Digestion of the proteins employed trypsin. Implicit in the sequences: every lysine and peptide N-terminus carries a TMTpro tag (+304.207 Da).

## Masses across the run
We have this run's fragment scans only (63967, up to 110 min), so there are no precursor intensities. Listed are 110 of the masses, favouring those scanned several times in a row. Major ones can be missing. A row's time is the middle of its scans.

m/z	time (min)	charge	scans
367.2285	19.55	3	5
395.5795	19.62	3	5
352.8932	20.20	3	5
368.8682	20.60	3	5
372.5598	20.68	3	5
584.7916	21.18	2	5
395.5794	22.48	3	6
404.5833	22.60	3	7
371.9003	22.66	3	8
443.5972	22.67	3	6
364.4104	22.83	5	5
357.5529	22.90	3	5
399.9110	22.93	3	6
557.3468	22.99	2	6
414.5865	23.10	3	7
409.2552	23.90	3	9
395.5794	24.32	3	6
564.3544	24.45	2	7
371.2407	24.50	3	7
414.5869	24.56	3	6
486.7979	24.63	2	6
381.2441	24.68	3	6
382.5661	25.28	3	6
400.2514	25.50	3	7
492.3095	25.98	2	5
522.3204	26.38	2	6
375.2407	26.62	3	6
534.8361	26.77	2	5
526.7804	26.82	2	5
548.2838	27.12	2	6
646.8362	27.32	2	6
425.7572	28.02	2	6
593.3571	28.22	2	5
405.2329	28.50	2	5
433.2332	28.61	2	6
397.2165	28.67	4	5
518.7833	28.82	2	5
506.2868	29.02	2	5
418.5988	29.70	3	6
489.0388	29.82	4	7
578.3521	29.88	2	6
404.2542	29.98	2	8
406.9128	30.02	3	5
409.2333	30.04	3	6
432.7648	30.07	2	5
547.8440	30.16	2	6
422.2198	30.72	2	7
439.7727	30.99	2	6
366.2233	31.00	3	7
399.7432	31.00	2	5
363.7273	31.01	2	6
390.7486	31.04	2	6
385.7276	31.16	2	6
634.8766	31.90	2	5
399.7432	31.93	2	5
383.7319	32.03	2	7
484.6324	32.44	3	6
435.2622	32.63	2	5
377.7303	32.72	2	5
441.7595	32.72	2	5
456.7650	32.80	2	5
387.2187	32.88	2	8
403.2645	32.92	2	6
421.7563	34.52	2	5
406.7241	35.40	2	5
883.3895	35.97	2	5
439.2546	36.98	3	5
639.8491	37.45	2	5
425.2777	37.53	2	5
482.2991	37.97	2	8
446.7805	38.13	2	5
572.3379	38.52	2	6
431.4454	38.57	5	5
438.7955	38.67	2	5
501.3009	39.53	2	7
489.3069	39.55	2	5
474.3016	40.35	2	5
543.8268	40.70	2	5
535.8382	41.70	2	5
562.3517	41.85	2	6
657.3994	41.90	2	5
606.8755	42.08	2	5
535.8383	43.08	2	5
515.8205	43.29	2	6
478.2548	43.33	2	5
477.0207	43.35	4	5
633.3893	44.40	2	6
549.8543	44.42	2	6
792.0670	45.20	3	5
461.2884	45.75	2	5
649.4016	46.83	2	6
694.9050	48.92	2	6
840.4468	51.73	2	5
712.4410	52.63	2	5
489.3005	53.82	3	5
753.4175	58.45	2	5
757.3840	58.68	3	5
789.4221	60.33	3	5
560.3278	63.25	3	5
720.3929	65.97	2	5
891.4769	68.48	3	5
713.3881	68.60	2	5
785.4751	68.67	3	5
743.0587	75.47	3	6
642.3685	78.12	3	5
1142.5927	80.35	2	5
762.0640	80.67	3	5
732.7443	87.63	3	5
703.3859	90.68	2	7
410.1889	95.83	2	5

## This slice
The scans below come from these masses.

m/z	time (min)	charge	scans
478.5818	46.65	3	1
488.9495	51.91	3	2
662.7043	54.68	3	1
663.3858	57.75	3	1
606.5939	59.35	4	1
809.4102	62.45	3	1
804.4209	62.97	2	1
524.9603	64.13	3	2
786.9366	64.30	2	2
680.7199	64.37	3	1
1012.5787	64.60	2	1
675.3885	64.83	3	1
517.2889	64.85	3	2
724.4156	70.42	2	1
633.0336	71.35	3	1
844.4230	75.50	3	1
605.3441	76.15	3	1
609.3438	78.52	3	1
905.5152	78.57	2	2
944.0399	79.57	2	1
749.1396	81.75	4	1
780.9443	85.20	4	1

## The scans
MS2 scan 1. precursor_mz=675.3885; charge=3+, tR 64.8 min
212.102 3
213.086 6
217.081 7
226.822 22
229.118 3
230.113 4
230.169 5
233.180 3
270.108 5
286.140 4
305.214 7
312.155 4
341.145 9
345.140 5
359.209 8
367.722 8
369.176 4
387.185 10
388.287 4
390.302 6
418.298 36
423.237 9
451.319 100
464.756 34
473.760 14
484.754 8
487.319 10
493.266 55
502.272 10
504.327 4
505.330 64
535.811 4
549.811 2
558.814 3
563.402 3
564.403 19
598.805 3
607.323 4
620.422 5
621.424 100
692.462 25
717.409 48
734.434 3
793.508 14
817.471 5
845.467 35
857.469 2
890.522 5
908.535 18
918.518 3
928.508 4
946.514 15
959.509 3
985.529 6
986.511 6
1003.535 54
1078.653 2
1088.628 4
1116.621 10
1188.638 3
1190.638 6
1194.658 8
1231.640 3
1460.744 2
Proposed sequence: ISPDQTGIDTAGIK
Chance of being right: 99%
Assignments:
212.10	int QT-H2O
213.09	int PD
217.08	int DT
229.12	int ID
230.11	int QT
286.14	int GID
305.21	whole tag
341.15	int PDQ
345.14	int DQT
387.19	int TGID
390.30	a1
418.30	b1
451.32	y1
487.32	b2-H2O
505.33	b2
564.40	y2
621.42	y3
692.46	y4
717.41	b4
793.51	y5
817.47	a5
845.47	b5
890.52	y6-H2O
908.54	y6
918.52	a6
928.51	b6-H2O
946.51	b6
985.53	b7-H2O
986.51	b7-NH3
1003.54	b7
1088.63	a8
1116.62	b8
1231.64	b9
1460.74	b12

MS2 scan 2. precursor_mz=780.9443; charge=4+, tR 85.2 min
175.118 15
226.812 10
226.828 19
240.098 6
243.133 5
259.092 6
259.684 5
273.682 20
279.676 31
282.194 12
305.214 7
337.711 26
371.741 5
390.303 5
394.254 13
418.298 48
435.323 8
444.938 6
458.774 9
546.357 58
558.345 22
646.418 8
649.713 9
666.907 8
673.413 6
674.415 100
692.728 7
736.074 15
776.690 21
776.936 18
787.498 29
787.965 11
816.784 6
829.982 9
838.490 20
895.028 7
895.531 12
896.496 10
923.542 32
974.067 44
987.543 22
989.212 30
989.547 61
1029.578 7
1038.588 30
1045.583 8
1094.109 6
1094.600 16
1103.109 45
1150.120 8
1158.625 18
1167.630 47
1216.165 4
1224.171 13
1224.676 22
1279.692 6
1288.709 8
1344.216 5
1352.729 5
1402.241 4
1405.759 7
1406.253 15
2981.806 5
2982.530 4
Proposed sequence: LQQIEEETGLTIEQVKDINRR
Chance of being right: 99%
Assignments:
175.12	y1
243.13	int IE
259.09	int EE
279.68	y4^2+
305.21	whole tag
390.30	a1
418.30	b1
444.94	y8^3+
546.36	b2
558.35	y4
646.42	a3
649.71	y14^3+
666.91	y8^2+
674.42	b3
692.73	y15^3+
776.69	p-NH3^4+
776.94	p-NH3^4+ 13C
787.50	b4
787.97	y10^2+
829.98	y11-NH3^2+
838.49	y11^2+
895.03	y12^2+
895.53	y12^2+ 13C
923.54	y13^2+
974.07	y14^2+
1029.58	y15-H2O^2+
1038.59	y15^2+
1045.58	b6
1094.11	y16-H2O^2+
1094.60	y16-NH3^2+
1103.11	y16^2+
1158.63	y17-H2O^2+
1167.63	y17^2+
1224.17	y18^2+
1224.68	y18^2+ 13C
1279.69	y19-NH3^2+

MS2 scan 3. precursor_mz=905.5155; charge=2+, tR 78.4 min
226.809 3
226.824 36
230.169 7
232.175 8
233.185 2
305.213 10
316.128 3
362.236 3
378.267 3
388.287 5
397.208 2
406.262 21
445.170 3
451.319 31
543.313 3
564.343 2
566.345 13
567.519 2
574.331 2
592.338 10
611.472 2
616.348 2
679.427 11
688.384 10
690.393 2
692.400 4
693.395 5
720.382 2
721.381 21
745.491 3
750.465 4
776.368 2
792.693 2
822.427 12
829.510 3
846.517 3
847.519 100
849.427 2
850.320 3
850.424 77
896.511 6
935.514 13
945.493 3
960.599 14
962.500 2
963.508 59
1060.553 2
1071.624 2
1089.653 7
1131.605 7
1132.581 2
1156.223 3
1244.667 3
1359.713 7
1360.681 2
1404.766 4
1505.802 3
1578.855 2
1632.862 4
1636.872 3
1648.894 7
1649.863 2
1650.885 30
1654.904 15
Proposed sequence: TWEEIPALDK
Chance of being right: 99%
Assignments:
305.21	whole tag
316.13	int WE
378.27	a1
397.21	int PALD
406.26	b1
445.17	int WEE
451.32	y1
564.34	a2
566.35	y2
574.33	b2-H2O
592.34	b2
679.43	y3
693.40	a3
721.38	b3
750.47	y4
822.43	a4
829.51	y5-H2O
847.52	y5
850.42	b4
896.51	p-H2O^2+
935.51	a5
945.49	b5-H2O
960.60	y6
963.51	b5
1060.55	b6
1071.62	y7-H2O
1089.65	y7
1131.61	b7
1244.67	b8
1359.71	b9
1404.77	y9

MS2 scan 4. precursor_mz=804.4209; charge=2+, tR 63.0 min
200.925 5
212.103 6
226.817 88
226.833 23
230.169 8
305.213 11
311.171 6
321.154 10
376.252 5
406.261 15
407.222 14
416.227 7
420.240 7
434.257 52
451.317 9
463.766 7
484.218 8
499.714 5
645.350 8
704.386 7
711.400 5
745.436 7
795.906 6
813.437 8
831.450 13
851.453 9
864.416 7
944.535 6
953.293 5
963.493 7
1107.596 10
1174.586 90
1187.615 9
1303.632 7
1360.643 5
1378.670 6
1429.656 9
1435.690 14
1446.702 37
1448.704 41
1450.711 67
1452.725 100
Proposed sequence: EPNVSIYYYR
Chance of being right: 99%
Assignments:
305.21	whole tag
311.17	int PNV
321.15	y2-NH3
406.26	a1
434.26	b1
484.22	y3-NH3
645.35	b3
795.91	p-NH3^2+
813.44	b5-H2O
831.45	b5
864.42	y6
944.54	b6
963.49	y7
1107.60	b7
1174.59	y9

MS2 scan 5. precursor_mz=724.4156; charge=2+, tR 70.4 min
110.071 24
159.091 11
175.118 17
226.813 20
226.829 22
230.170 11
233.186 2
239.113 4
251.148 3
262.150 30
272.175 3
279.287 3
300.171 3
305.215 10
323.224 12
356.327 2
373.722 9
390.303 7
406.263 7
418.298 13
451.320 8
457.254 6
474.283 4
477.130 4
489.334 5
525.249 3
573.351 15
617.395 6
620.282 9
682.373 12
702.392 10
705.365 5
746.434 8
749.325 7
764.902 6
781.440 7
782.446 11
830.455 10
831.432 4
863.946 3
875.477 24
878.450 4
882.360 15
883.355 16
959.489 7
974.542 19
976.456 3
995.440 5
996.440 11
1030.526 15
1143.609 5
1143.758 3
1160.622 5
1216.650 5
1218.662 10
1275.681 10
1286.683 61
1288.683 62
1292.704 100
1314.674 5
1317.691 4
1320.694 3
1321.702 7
Proposed sequence: LAQEEVWIR
Chance of being right: 99%
Assignments:
159.09	imm. W
175.12	y1
305.22	whole tag
390.30	a1
418.30	b1
457.25	y3-NH3
474.28	y3
489.33	b2
573.35	y4
617.40	b3
702.39	y5
746.43	b4
831.43	y6
875.48	b5
959.49	y7
974.54	b6
1030.53	y8
1143.61	b7-NH3
1160.62	b7

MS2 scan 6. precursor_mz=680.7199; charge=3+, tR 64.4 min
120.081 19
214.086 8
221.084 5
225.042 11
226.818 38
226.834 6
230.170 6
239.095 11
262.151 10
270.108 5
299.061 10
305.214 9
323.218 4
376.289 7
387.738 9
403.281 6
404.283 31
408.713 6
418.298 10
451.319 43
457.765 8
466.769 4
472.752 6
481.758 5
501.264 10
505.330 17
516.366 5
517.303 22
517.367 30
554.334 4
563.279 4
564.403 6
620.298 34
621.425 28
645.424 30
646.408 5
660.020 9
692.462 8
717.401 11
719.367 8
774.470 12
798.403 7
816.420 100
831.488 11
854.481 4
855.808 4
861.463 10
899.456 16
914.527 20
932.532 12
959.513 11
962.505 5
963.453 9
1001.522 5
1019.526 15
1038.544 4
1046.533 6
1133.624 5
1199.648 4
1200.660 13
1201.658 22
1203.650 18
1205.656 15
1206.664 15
Relative to scan 1, this peptide measures about 15.99 Da heavier. The peaks in common include that scan's b1, b2, y1, y2, y3 and y4. Moved by the same mass: scan 1's b5 to 861.46, b6 to 962.51, b7 to 1019.53.
Proposed sequence: ISP(ox)DQTGIDTAGIK
Chance of being right: 60%
Assignments:
305.21	whole tag
418.30	b1
451.32	y1
505.33	b2
564.40	y2
621.43	y3
692.46	y4
861.46	b5
962.51	b6
1001.52	b7-H2O
1019.53	b7

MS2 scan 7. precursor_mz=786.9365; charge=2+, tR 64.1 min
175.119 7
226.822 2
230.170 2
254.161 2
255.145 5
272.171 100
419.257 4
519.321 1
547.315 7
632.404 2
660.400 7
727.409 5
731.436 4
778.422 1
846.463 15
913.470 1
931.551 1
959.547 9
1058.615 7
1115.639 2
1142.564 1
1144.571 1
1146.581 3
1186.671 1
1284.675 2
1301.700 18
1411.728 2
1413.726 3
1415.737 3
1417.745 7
Proposed sequence: NQIADLVGADPR
Chance of being right: 99%
Assignments:
175.12	y1
254.16	y2-H2O
255.15	y2-NH3
272.17	y2
419.26	b1
519.32	a2
547.32	b2
632.40	a3
660.40	b3
727.41	y7
731.44	b4
778.42	p-NH3^2+
846.46	b5
913.47	y9
931.55	a6
959.55	b6
1058.62	b7
1115.64	b8
1186.67	b9
1284.68	b10-NH3
1301.70	b10

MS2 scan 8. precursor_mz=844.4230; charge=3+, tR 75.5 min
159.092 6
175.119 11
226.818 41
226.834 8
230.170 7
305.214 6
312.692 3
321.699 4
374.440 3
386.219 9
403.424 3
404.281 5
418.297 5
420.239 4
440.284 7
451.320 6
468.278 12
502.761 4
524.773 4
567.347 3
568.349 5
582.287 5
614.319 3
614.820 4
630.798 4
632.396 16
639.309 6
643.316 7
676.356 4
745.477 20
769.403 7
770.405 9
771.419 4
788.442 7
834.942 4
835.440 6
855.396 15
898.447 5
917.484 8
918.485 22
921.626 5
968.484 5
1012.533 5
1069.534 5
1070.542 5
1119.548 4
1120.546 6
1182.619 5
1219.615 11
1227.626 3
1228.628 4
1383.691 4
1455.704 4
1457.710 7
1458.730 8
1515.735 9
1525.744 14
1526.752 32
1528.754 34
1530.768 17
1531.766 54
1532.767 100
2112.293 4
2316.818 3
Proposed sequence: VHTEYNN(deam)NALTLPDYFTGR via the M+1 peak
Chance of being right: 80%
Other possibilities: VHTEYN(deam)NNALTLPDYFTGR via the M+1 peak, 5%; VHTEYNNN(deam)ALTLPDYFTGR via the M+1 peak, 5%
Assignments, assuming the first:
175.12	y1
305.21	whole tag
312.69	b3-H2O^2+
321.70	b3^2+
386.22	b4^2+
404.28	b1
524.77	b6^2+
582.29	b7^2+
630.80	b8-NH3^2+
639.31	b8^2+
643.32	y5
855.40	y7
968.48	y8
1069.53	y9
1070.54	y9 13C
1182.62	y10

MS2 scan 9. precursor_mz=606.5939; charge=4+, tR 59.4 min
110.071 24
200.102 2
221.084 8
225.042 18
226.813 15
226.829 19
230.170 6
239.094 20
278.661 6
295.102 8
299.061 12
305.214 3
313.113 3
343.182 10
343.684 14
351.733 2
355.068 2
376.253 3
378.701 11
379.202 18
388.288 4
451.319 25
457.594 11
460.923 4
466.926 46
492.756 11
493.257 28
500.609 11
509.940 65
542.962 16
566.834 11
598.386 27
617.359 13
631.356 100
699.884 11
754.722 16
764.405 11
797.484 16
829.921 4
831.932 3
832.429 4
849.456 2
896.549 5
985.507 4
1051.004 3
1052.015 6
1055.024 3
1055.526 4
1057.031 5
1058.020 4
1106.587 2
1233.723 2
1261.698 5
Proposed sequence: RLAGETLSEHEVAQFK
Chance of being right: 99%
Assignments:
110.07	imm. H
200.10	int AQ
305.21	whole tag
351.73	b4^2+
451.32	y1
466.93	b10^3+
509.94	b11^3+
542.96	b12^3+
566.83	b8^2+
598.39	y2
631.36	b9^2+
699.88	b10^2+
764.41	b11^2+
797.48	y4
849.46	b13^2+
896.55	y5
1261.70	b9

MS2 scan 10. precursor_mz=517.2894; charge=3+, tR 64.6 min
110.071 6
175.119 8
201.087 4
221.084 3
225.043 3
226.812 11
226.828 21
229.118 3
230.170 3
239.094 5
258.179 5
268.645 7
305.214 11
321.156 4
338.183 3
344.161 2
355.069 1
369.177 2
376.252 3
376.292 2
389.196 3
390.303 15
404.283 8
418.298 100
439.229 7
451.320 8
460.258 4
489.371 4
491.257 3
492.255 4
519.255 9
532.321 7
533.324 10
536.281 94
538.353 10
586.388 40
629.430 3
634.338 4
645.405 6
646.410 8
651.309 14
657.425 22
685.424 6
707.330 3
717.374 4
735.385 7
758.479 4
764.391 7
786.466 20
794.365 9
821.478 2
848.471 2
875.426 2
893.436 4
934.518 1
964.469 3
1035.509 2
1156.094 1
Proposed sequence: LPAAEIDPTYR
Chance of being right: 99%
Assignments:
175.12	y1
201.09	int AE
229.12	int ID
268.65	y4^2+
305.21	whole tag
321.16	y2-NH3
338.18	y2
369.18	int PAAE
390.30	a1
418.30	b1
439.23	y3
519.26	y4-NH3
536.28	y4
586.39	b3
629.43	a4
651.31	y5
657.43	b4
764.39	y6
786.47	b5
875.43	y7-H2O
893.44	y7
964.47	y8
1035.51	y9
Probable co-eluting peptide: LDIISESSAASR (3+), giving y5 491.26, b2 533.32, b3 646.41, y7 707.33, y8 794.37

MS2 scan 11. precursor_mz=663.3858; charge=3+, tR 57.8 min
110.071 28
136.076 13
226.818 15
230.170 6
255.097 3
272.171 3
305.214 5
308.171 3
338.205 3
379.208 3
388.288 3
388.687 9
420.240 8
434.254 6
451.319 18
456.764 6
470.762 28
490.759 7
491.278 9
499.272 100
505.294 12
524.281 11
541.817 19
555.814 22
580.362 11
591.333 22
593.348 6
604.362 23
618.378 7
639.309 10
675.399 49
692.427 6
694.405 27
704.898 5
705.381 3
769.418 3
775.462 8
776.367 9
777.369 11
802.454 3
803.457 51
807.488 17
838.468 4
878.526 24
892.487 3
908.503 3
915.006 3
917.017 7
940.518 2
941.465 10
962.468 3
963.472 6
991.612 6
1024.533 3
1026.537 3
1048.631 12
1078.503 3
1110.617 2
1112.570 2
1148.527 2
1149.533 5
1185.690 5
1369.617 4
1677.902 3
Proposed sequence: DALAQHGIALNEK
Chance of being right: 99%
Assignments:
110.07	imm. H
305.21	whole tag
308.17	int HGI
379.21	int HGIA
420.24	b1
451.32	y1
470.76	b6^2+
490.76	b7-NH3^2+
491.28	b2
499.27	b7^2+
555.81	b8^2+
580.36	y2
591.33	b9^2+
593.35	y8^2+
604.36	b3
675.40	b4
694.41	y3
704.90	b11^2+
769.42	b12^2+
775.46	a5
803.46	b5
807.49	y4
878.53	y5
940.52	b6
991.61	y6
1048.63	y7
1110.62	b8
1185.69	y8
Probable co-eluting peptide: EAIGYADSVHDYVSR (3+), giving b2 505.29, y4 524.28, b3 618.38, y5 639.31, y6 776.37, b5 838.47, y8 962.47, b7 1024.53, y10 1148.53

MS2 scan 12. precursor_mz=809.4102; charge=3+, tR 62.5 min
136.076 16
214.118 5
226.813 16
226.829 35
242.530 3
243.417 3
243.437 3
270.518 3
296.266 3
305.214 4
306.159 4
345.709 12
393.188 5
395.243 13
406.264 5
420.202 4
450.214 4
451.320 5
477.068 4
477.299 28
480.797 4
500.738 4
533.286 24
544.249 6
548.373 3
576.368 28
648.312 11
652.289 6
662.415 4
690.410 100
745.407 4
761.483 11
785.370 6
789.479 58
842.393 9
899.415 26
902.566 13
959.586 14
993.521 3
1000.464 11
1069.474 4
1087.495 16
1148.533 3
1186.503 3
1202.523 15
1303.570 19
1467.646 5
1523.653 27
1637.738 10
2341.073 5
Proposed sequence: TAVNVIGYTDSTGGHDLNMR via the M+1 peak
Chance of being right: 99%
Assignments:
136.08	imm. Y
214.12	int VN
305.21	whole tag
306.16	y2
393.19	y6^2+
406.26	b1
420.20	y3
450.21	y8^2+
477.30	b2
500.74	y9^2+
533.29	y4
544.25	y10^2+
548.37	a3
576.37	b3
648.31	y5
652.29	y12^2+
662.42	a4
690.41	b4
761.48	a5
785.37	y6
789.48	b5
842.39	y7
899.42	y8
902.57	b6
959.59	b7
1000.46	y9
1069.47	y10-H2O
1087.50	y10
1202.52	y11
1303.57	y12
1523.65	y14

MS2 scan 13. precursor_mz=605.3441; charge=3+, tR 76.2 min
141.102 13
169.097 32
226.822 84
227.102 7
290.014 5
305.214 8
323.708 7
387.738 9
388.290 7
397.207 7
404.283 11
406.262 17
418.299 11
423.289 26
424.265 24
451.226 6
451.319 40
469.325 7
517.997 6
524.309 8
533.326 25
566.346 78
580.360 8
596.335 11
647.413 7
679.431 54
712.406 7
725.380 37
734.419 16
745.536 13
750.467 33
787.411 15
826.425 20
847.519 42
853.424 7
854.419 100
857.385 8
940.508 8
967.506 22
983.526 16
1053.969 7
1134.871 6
Against scan 3, this peptide measures about 3.99 Da heavier. The peaks in common include that scan's b1, y1, y2, y3, y4 and y5. Moved by the same mass: that scan's b2 to 596.34, b3 to 725.38, b4 to 854.42, b5 to 967.51.
Proposed sequence: TW(kyn)EEIPALDK
Chance of being right: 90%
Assignments:
141.10	int PA-CO
169.10	int PA
305.21	whole tag
397.21	int PALD
406.26	b1
424.27	y5^2+
451.32	y1
566.35	y2
596.34	b2
679.43	y3
725.38	b3
750.47	y4
826.43	a4
847.52	y5
854.42	b4
967.51	b5

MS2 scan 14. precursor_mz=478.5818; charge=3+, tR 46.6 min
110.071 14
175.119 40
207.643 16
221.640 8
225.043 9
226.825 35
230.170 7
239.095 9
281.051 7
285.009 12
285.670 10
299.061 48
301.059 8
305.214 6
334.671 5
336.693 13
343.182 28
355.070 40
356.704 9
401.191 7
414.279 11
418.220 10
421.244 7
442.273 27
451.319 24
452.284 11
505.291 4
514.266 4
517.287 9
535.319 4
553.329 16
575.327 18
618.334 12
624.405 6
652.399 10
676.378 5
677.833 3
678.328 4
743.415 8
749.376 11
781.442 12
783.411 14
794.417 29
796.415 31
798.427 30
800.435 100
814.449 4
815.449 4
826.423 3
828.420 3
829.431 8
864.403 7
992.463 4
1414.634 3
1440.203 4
Proposed sequence: HQDMTVWGR
Chance of being right: 99%
Assignments:
110.07	imm. H
175.12	y1
221.64	b1^2+
285.67	b2^2+
305.21	whole tag
334.67	b3-NH3^2+
343.18	b3^2+
401.19	y3-NH3
414.28	a1
418.22	y3
442.27	b1
517.29	y4
618.33	y5
749.38	y6
864.40	y7
992.46	y8

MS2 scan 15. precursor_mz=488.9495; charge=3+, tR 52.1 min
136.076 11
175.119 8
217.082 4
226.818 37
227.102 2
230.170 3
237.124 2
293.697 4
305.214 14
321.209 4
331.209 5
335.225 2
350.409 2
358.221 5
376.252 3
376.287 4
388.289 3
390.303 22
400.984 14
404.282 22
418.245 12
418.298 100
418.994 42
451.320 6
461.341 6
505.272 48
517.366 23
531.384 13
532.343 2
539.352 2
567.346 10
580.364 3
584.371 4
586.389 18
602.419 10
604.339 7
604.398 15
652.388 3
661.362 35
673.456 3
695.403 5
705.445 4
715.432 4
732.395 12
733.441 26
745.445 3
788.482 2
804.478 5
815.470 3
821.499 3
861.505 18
Proposed sequence: IVSEAGVSSGVR
Chance of being right: 99%
Assignments:
175.12	y1
217.08	int SE
305.21	whole tag
331.21	y3
390.30	a1
418.30	b1
505.27	y5
517.37	b2
586.39	b3-H2O
604.34	y6
604.40	b3
661.36	y7
705.45	a4
715.43	b4-H2O
732.40	y8
733.44	b4
804.48	b5
861.51	b6

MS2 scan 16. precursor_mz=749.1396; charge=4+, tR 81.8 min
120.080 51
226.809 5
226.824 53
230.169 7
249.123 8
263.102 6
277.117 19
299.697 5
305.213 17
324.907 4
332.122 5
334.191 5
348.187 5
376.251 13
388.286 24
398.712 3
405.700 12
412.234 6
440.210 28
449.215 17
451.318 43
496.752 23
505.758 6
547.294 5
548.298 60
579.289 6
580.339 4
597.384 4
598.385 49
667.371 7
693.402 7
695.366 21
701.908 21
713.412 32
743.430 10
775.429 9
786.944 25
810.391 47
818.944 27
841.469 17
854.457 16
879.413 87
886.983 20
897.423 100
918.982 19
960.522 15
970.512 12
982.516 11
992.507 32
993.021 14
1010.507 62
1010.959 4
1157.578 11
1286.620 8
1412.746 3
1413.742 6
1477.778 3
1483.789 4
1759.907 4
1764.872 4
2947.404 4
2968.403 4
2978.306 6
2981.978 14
Proposed sequence: AGDFDSLFEASM(ox)KEQDFK
Chance of being right: 99%
Assignments:
120.08	imm. F
249.12	int FE-CO
263.10	int DF
277.12	int FE
299.70	y2^2+
305.21	whole tag
376.25	b1
412.23	y4-H2O^2+
451.32	y1
548.30	b3
580.34	int M(ox)K
598.39	y2
667.37	a4
693.40	y6-NH3^2+
695.37	b4
701.91	y6^2+
713.41	y3
743.43	y7-CH4SO^2+
775.43	y7^2+
786.94	y8-CH4SO^2+
810.39	b5
818.94	y8^2+
841.47	y4
854.46	y9^2+
879.41	b6-H2O
886.98	y10-CH4SO^2+
897.42	b6
918.98	y10^2+
960.52	y11-CH4SO^2+
970.51	y5
982.52	a7
992.51	y11^2+
1010.51	b7
1157.58	b8
1286.62	b9

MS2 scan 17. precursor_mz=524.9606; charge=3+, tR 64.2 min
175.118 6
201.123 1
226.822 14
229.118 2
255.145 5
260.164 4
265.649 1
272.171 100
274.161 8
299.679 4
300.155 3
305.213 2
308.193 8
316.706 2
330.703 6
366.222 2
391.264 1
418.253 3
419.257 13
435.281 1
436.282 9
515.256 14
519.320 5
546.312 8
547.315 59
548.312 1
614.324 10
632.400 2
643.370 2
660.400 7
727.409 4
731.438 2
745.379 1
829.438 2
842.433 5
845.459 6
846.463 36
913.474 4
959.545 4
Same neutral mass as scan 7, at another charge and at about the same time. The peaks in common include that scan's b3, b4, b5, b6, y1, y2, y7 and y9.
Proposed sequence: NQIADLVGADPR
Chance of being right: 99%
Assignments:
175.12	y1
201.12	int DL-CO
229.12	int DL
255.15	y2-NH3
272.17	y2
300.16	int IAD
305.21	whole tag
391.26	a1
419.26	b1
515.26	y5
519.32	a2
547.32	b2
614.32	y6
632.40	a3
643.37	b3-NH3
660.40	b3
727.41	y7
731.44	b4
829.44	b5-NH3
842.43	y8
846.46	b5
913.47	y9
959.55	b6

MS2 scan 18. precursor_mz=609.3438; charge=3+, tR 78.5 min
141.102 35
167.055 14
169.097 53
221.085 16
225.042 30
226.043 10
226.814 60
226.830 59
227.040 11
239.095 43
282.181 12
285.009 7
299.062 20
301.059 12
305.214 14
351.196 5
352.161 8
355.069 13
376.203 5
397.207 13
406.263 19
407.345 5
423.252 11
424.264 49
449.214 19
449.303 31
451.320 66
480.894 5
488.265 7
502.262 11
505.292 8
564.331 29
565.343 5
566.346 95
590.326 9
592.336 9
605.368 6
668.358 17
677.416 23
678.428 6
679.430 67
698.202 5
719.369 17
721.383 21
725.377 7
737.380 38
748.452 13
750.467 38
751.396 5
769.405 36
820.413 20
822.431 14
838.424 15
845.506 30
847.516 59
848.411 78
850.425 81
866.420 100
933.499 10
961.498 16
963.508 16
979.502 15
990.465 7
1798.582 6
Relative to scan 3, the neutral mass is about 15.99 Da heavier. The peaks in common include scan 3's b1, y1, y2, y3, y4 and y5. Moved by the same mass: scan 3's b3 to 737.38, b4 to 866.42, b5 to 979.50.
Proposed sequence: TW(ox)EEIPALDK
Chance of being right: 75%
Assignments:
141.10	int PA-CO
169.10	int PA
282.18	int IPA
305.21	whole tag
397.21	int PALD
406.26	b1
424.26	y5^2+
451.32	y1
566.35	y2
590.33	b2-H2O
679.43	y3
719.37	b3-H2O
737.38	b3
750.47	y4
838.42	a4
847.52	y5
848.41	b4-H2O
866.42	b4
961.50	b5-H2O
979.50	b5

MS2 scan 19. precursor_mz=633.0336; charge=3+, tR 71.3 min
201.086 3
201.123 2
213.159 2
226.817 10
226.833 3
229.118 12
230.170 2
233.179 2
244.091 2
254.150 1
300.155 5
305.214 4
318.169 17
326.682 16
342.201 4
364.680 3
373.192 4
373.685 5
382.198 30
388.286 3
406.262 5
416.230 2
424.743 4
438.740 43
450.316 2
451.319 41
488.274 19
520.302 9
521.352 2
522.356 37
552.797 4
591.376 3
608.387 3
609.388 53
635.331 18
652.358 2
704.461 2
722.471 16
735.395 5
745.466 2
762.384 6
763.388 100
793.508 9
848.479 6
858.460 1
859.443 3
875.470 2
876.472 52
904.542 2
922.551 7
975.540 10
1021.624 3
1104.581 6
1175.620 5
Proposed sequence: TNDQIVEALSAK
Chance of being right: 99%
Assignments:
201.09	int EA
201.12	int LS
213.16	int IV
229.12	int VE
244.09	int DQ
300.16	int VEA
305.21	whole tag
342.20	int IVE
406.26	b1
451.32	y1
520.30	b2
522.36	y2
591.38	y3-H2O
609.39	y3
635.33	b3
704.46	y4-H2O
722.47	y4
735.40	a4
763.39	b4
793.51	y5
848.48	a5
858.46	b5-H2O
859.44	b5-NH3
876.47	b5
904.54	y6-H2O
922.55	y6
975.54	b6
1021.62	y7
1104.58	b7
1175.62	b8

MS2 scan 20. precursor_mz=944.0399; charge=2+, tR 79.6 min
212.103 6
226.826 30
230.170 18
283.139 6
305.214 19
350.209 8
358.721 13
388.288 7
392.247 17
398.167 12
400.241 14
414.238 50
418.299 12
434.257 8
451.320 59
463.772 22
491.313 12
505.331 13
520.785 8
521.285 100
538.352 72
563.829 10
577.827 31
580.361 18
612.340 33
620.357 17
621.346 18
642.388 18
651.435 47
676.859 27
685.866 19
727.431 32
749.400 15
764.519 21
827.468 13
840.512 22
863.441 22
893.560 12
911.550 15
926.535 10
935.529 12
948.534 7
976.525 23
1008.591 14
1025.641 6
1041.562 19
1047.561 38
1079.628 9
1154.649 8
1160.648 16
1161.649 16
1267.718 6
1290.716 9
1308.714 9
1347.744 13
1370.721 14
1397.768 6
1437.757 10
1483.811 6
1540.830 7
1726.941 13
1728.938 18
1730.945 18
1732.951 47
Proposed sequence: SVEENLALFEK
Chance of being right: 99%
Assignments:
305.21	whole tag
392.25	b1
451.32	y1
491.31	b2
580.36	y2
620.36	b3
727.43	y3
749.40	b4
840.51	y4
863.44	b5
911.55	y5
935.53	p-NH3^2+
948.53	a6
976.53	b6
1047.56	b7
1160.65	b8
1161.65	b8 13C
1267.72	y8
Probable co-eluting peptide: ISHGQVDLSELGPNADELLSK (3+), giving b2 505.33, y2 538.35, b3 642.39, y3 651.44, y4 764.52, b5 827.47, y5 893.56, b6 926.54, y6 1008.59, b7 1041.56, y7 1079.63, b8 1154.65, y9 1290.72, y10 1347.74, b10 1370.72, b11 1483.81, b12 1540.83

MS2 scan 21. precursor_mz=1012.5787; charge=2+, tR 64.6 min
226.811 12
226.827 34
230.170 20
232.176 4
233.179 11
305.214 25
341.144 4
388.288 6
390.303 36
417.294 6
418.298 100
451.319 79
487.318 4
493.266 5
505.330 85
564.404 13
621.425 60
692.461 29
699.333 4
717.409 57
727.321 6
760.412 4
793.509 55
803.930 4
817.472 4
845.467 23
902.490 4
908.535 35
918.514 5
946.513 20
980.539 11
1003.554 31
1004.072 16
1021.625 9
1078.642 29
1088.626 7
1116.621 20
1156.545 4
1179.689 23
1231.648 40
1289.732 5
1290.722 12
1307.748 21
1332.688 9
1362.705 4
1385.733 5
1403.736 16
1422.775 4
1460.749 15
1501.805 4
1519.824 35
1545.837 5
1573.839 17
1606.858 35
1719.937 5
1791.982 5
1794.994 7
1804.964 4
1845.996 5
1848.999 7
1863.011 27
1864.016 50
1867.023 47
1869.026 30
The same neutral mass as scan 1, at another charge and at about the same time. The peaks in common include that scan's b9, b12, y1, y2, y3, y4, y5 and y6.
Proposed sequence: ISPDQTGIDTAGIK
Chance of being right: 99%
Assignments:
305.21	whole tag
341.14	int PDQ
390.30	a1
418.30	b1
451.32	y1
487.32	b2-H2O
505.33	b2
564.40	y2
621.43	y3
692.46	y4
717.41	b4
760.41	y12^2+
793.51	y5
803.93	y13^2+
817.47	a5
845.47	b5
908.54	y6
918.51	a6
946.51	b6
1004.07	p-NH3^2+
1021.63	y7
1078.64	y8
1088.63	a8
1116.62	b8
1179.69	y9
1231.65	b9
1289.73	y10-H2O
1290.72	y10-NH3
1307.75	y10
1332.69	b10
1385.73	b11-H2O
1403.74	b11
1422.78	y11
1460.75	b12
1501.81	y12-H2O
1519.82	y12
1545.84	a13
1573.84	b13
1606.86	y13

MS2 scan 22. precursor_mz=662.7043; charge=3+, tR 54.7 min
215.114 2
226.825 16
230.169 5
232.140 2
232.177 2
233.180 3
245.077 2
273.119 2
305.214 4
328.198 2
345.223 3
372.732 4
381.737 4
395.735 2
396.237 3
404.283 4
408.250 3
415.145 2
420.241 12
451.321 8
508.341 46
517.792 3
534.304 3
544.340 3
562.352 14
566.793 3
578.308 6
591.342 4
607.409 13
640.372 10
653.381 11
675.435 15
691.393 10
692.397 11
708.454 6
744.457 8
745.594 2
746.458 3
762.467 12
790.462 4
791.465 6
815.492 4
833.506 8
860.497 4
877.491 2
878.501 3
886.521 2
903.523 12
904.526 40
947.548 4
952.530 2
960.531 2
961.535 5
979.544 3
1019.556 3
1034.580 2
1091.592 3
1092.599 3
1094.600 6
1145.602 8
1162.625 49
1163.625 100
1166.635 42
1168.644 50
Proposed sequence: VGTISANSDETVGK
Chance of being right: 99%
Assignments:
273.12	int SAN
305.21	whole tag
404.28	b1
451.32	y1
508.34	y2
544.34	b3-H2O
562.35	b3
607.41	y3
675.44	b4
708.45	y4
744.46	b5-H2O
762.47	b5
815.49	b6-H2O
833.51	b6
947.55	b7
952.53	y6
1034.58	b8

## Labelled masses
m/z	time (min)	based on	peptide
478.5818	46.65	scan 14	HQDMTVWGR
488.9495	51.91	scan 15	IVSEAGVSSGVR
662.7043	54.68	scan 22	VGTISANSDETVGK
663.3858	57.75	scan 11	DALAQHGIALNEK
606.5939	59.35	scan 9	RLAGETLSEHEVAQFK
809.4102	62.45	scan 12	TAVNVIGYTDSTGGHDLNMR via the M+1 peak
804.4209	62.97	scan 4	EPNVSIYYYR
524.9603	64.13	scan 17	NQIADLVGADPR
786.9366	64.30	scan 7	NQIADLVGADPR
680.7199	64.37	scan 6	ISP(ox)DQTGIDTAGIK (uncertain)
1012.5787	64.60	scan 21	ISPDQTGIDTAGIK
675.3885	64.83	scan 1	ISPDQTGIDTAGIK
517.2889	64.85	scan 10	LPAAEIDPTYR
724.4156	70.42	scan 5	LAQEEVWIR
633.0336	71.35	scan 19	TNDQIVEALSAK
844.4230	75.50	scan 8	VHTEYNN(deam)NALTLPDYFTGR via the M+1 peak (uncertain)
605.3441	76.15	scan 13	TW(kyn)EEIPALDK
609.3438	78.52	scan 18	TW(ox)EEIPALDK (uncertain)
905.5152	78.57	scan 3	TWEEIPALDK
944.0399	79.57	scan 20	SVEENLALFEK
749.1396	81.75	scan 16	AGDFDSLFEASM(ox)KEQDFK
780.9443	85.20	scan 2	LQQIEEETGLTIEQVKDINRR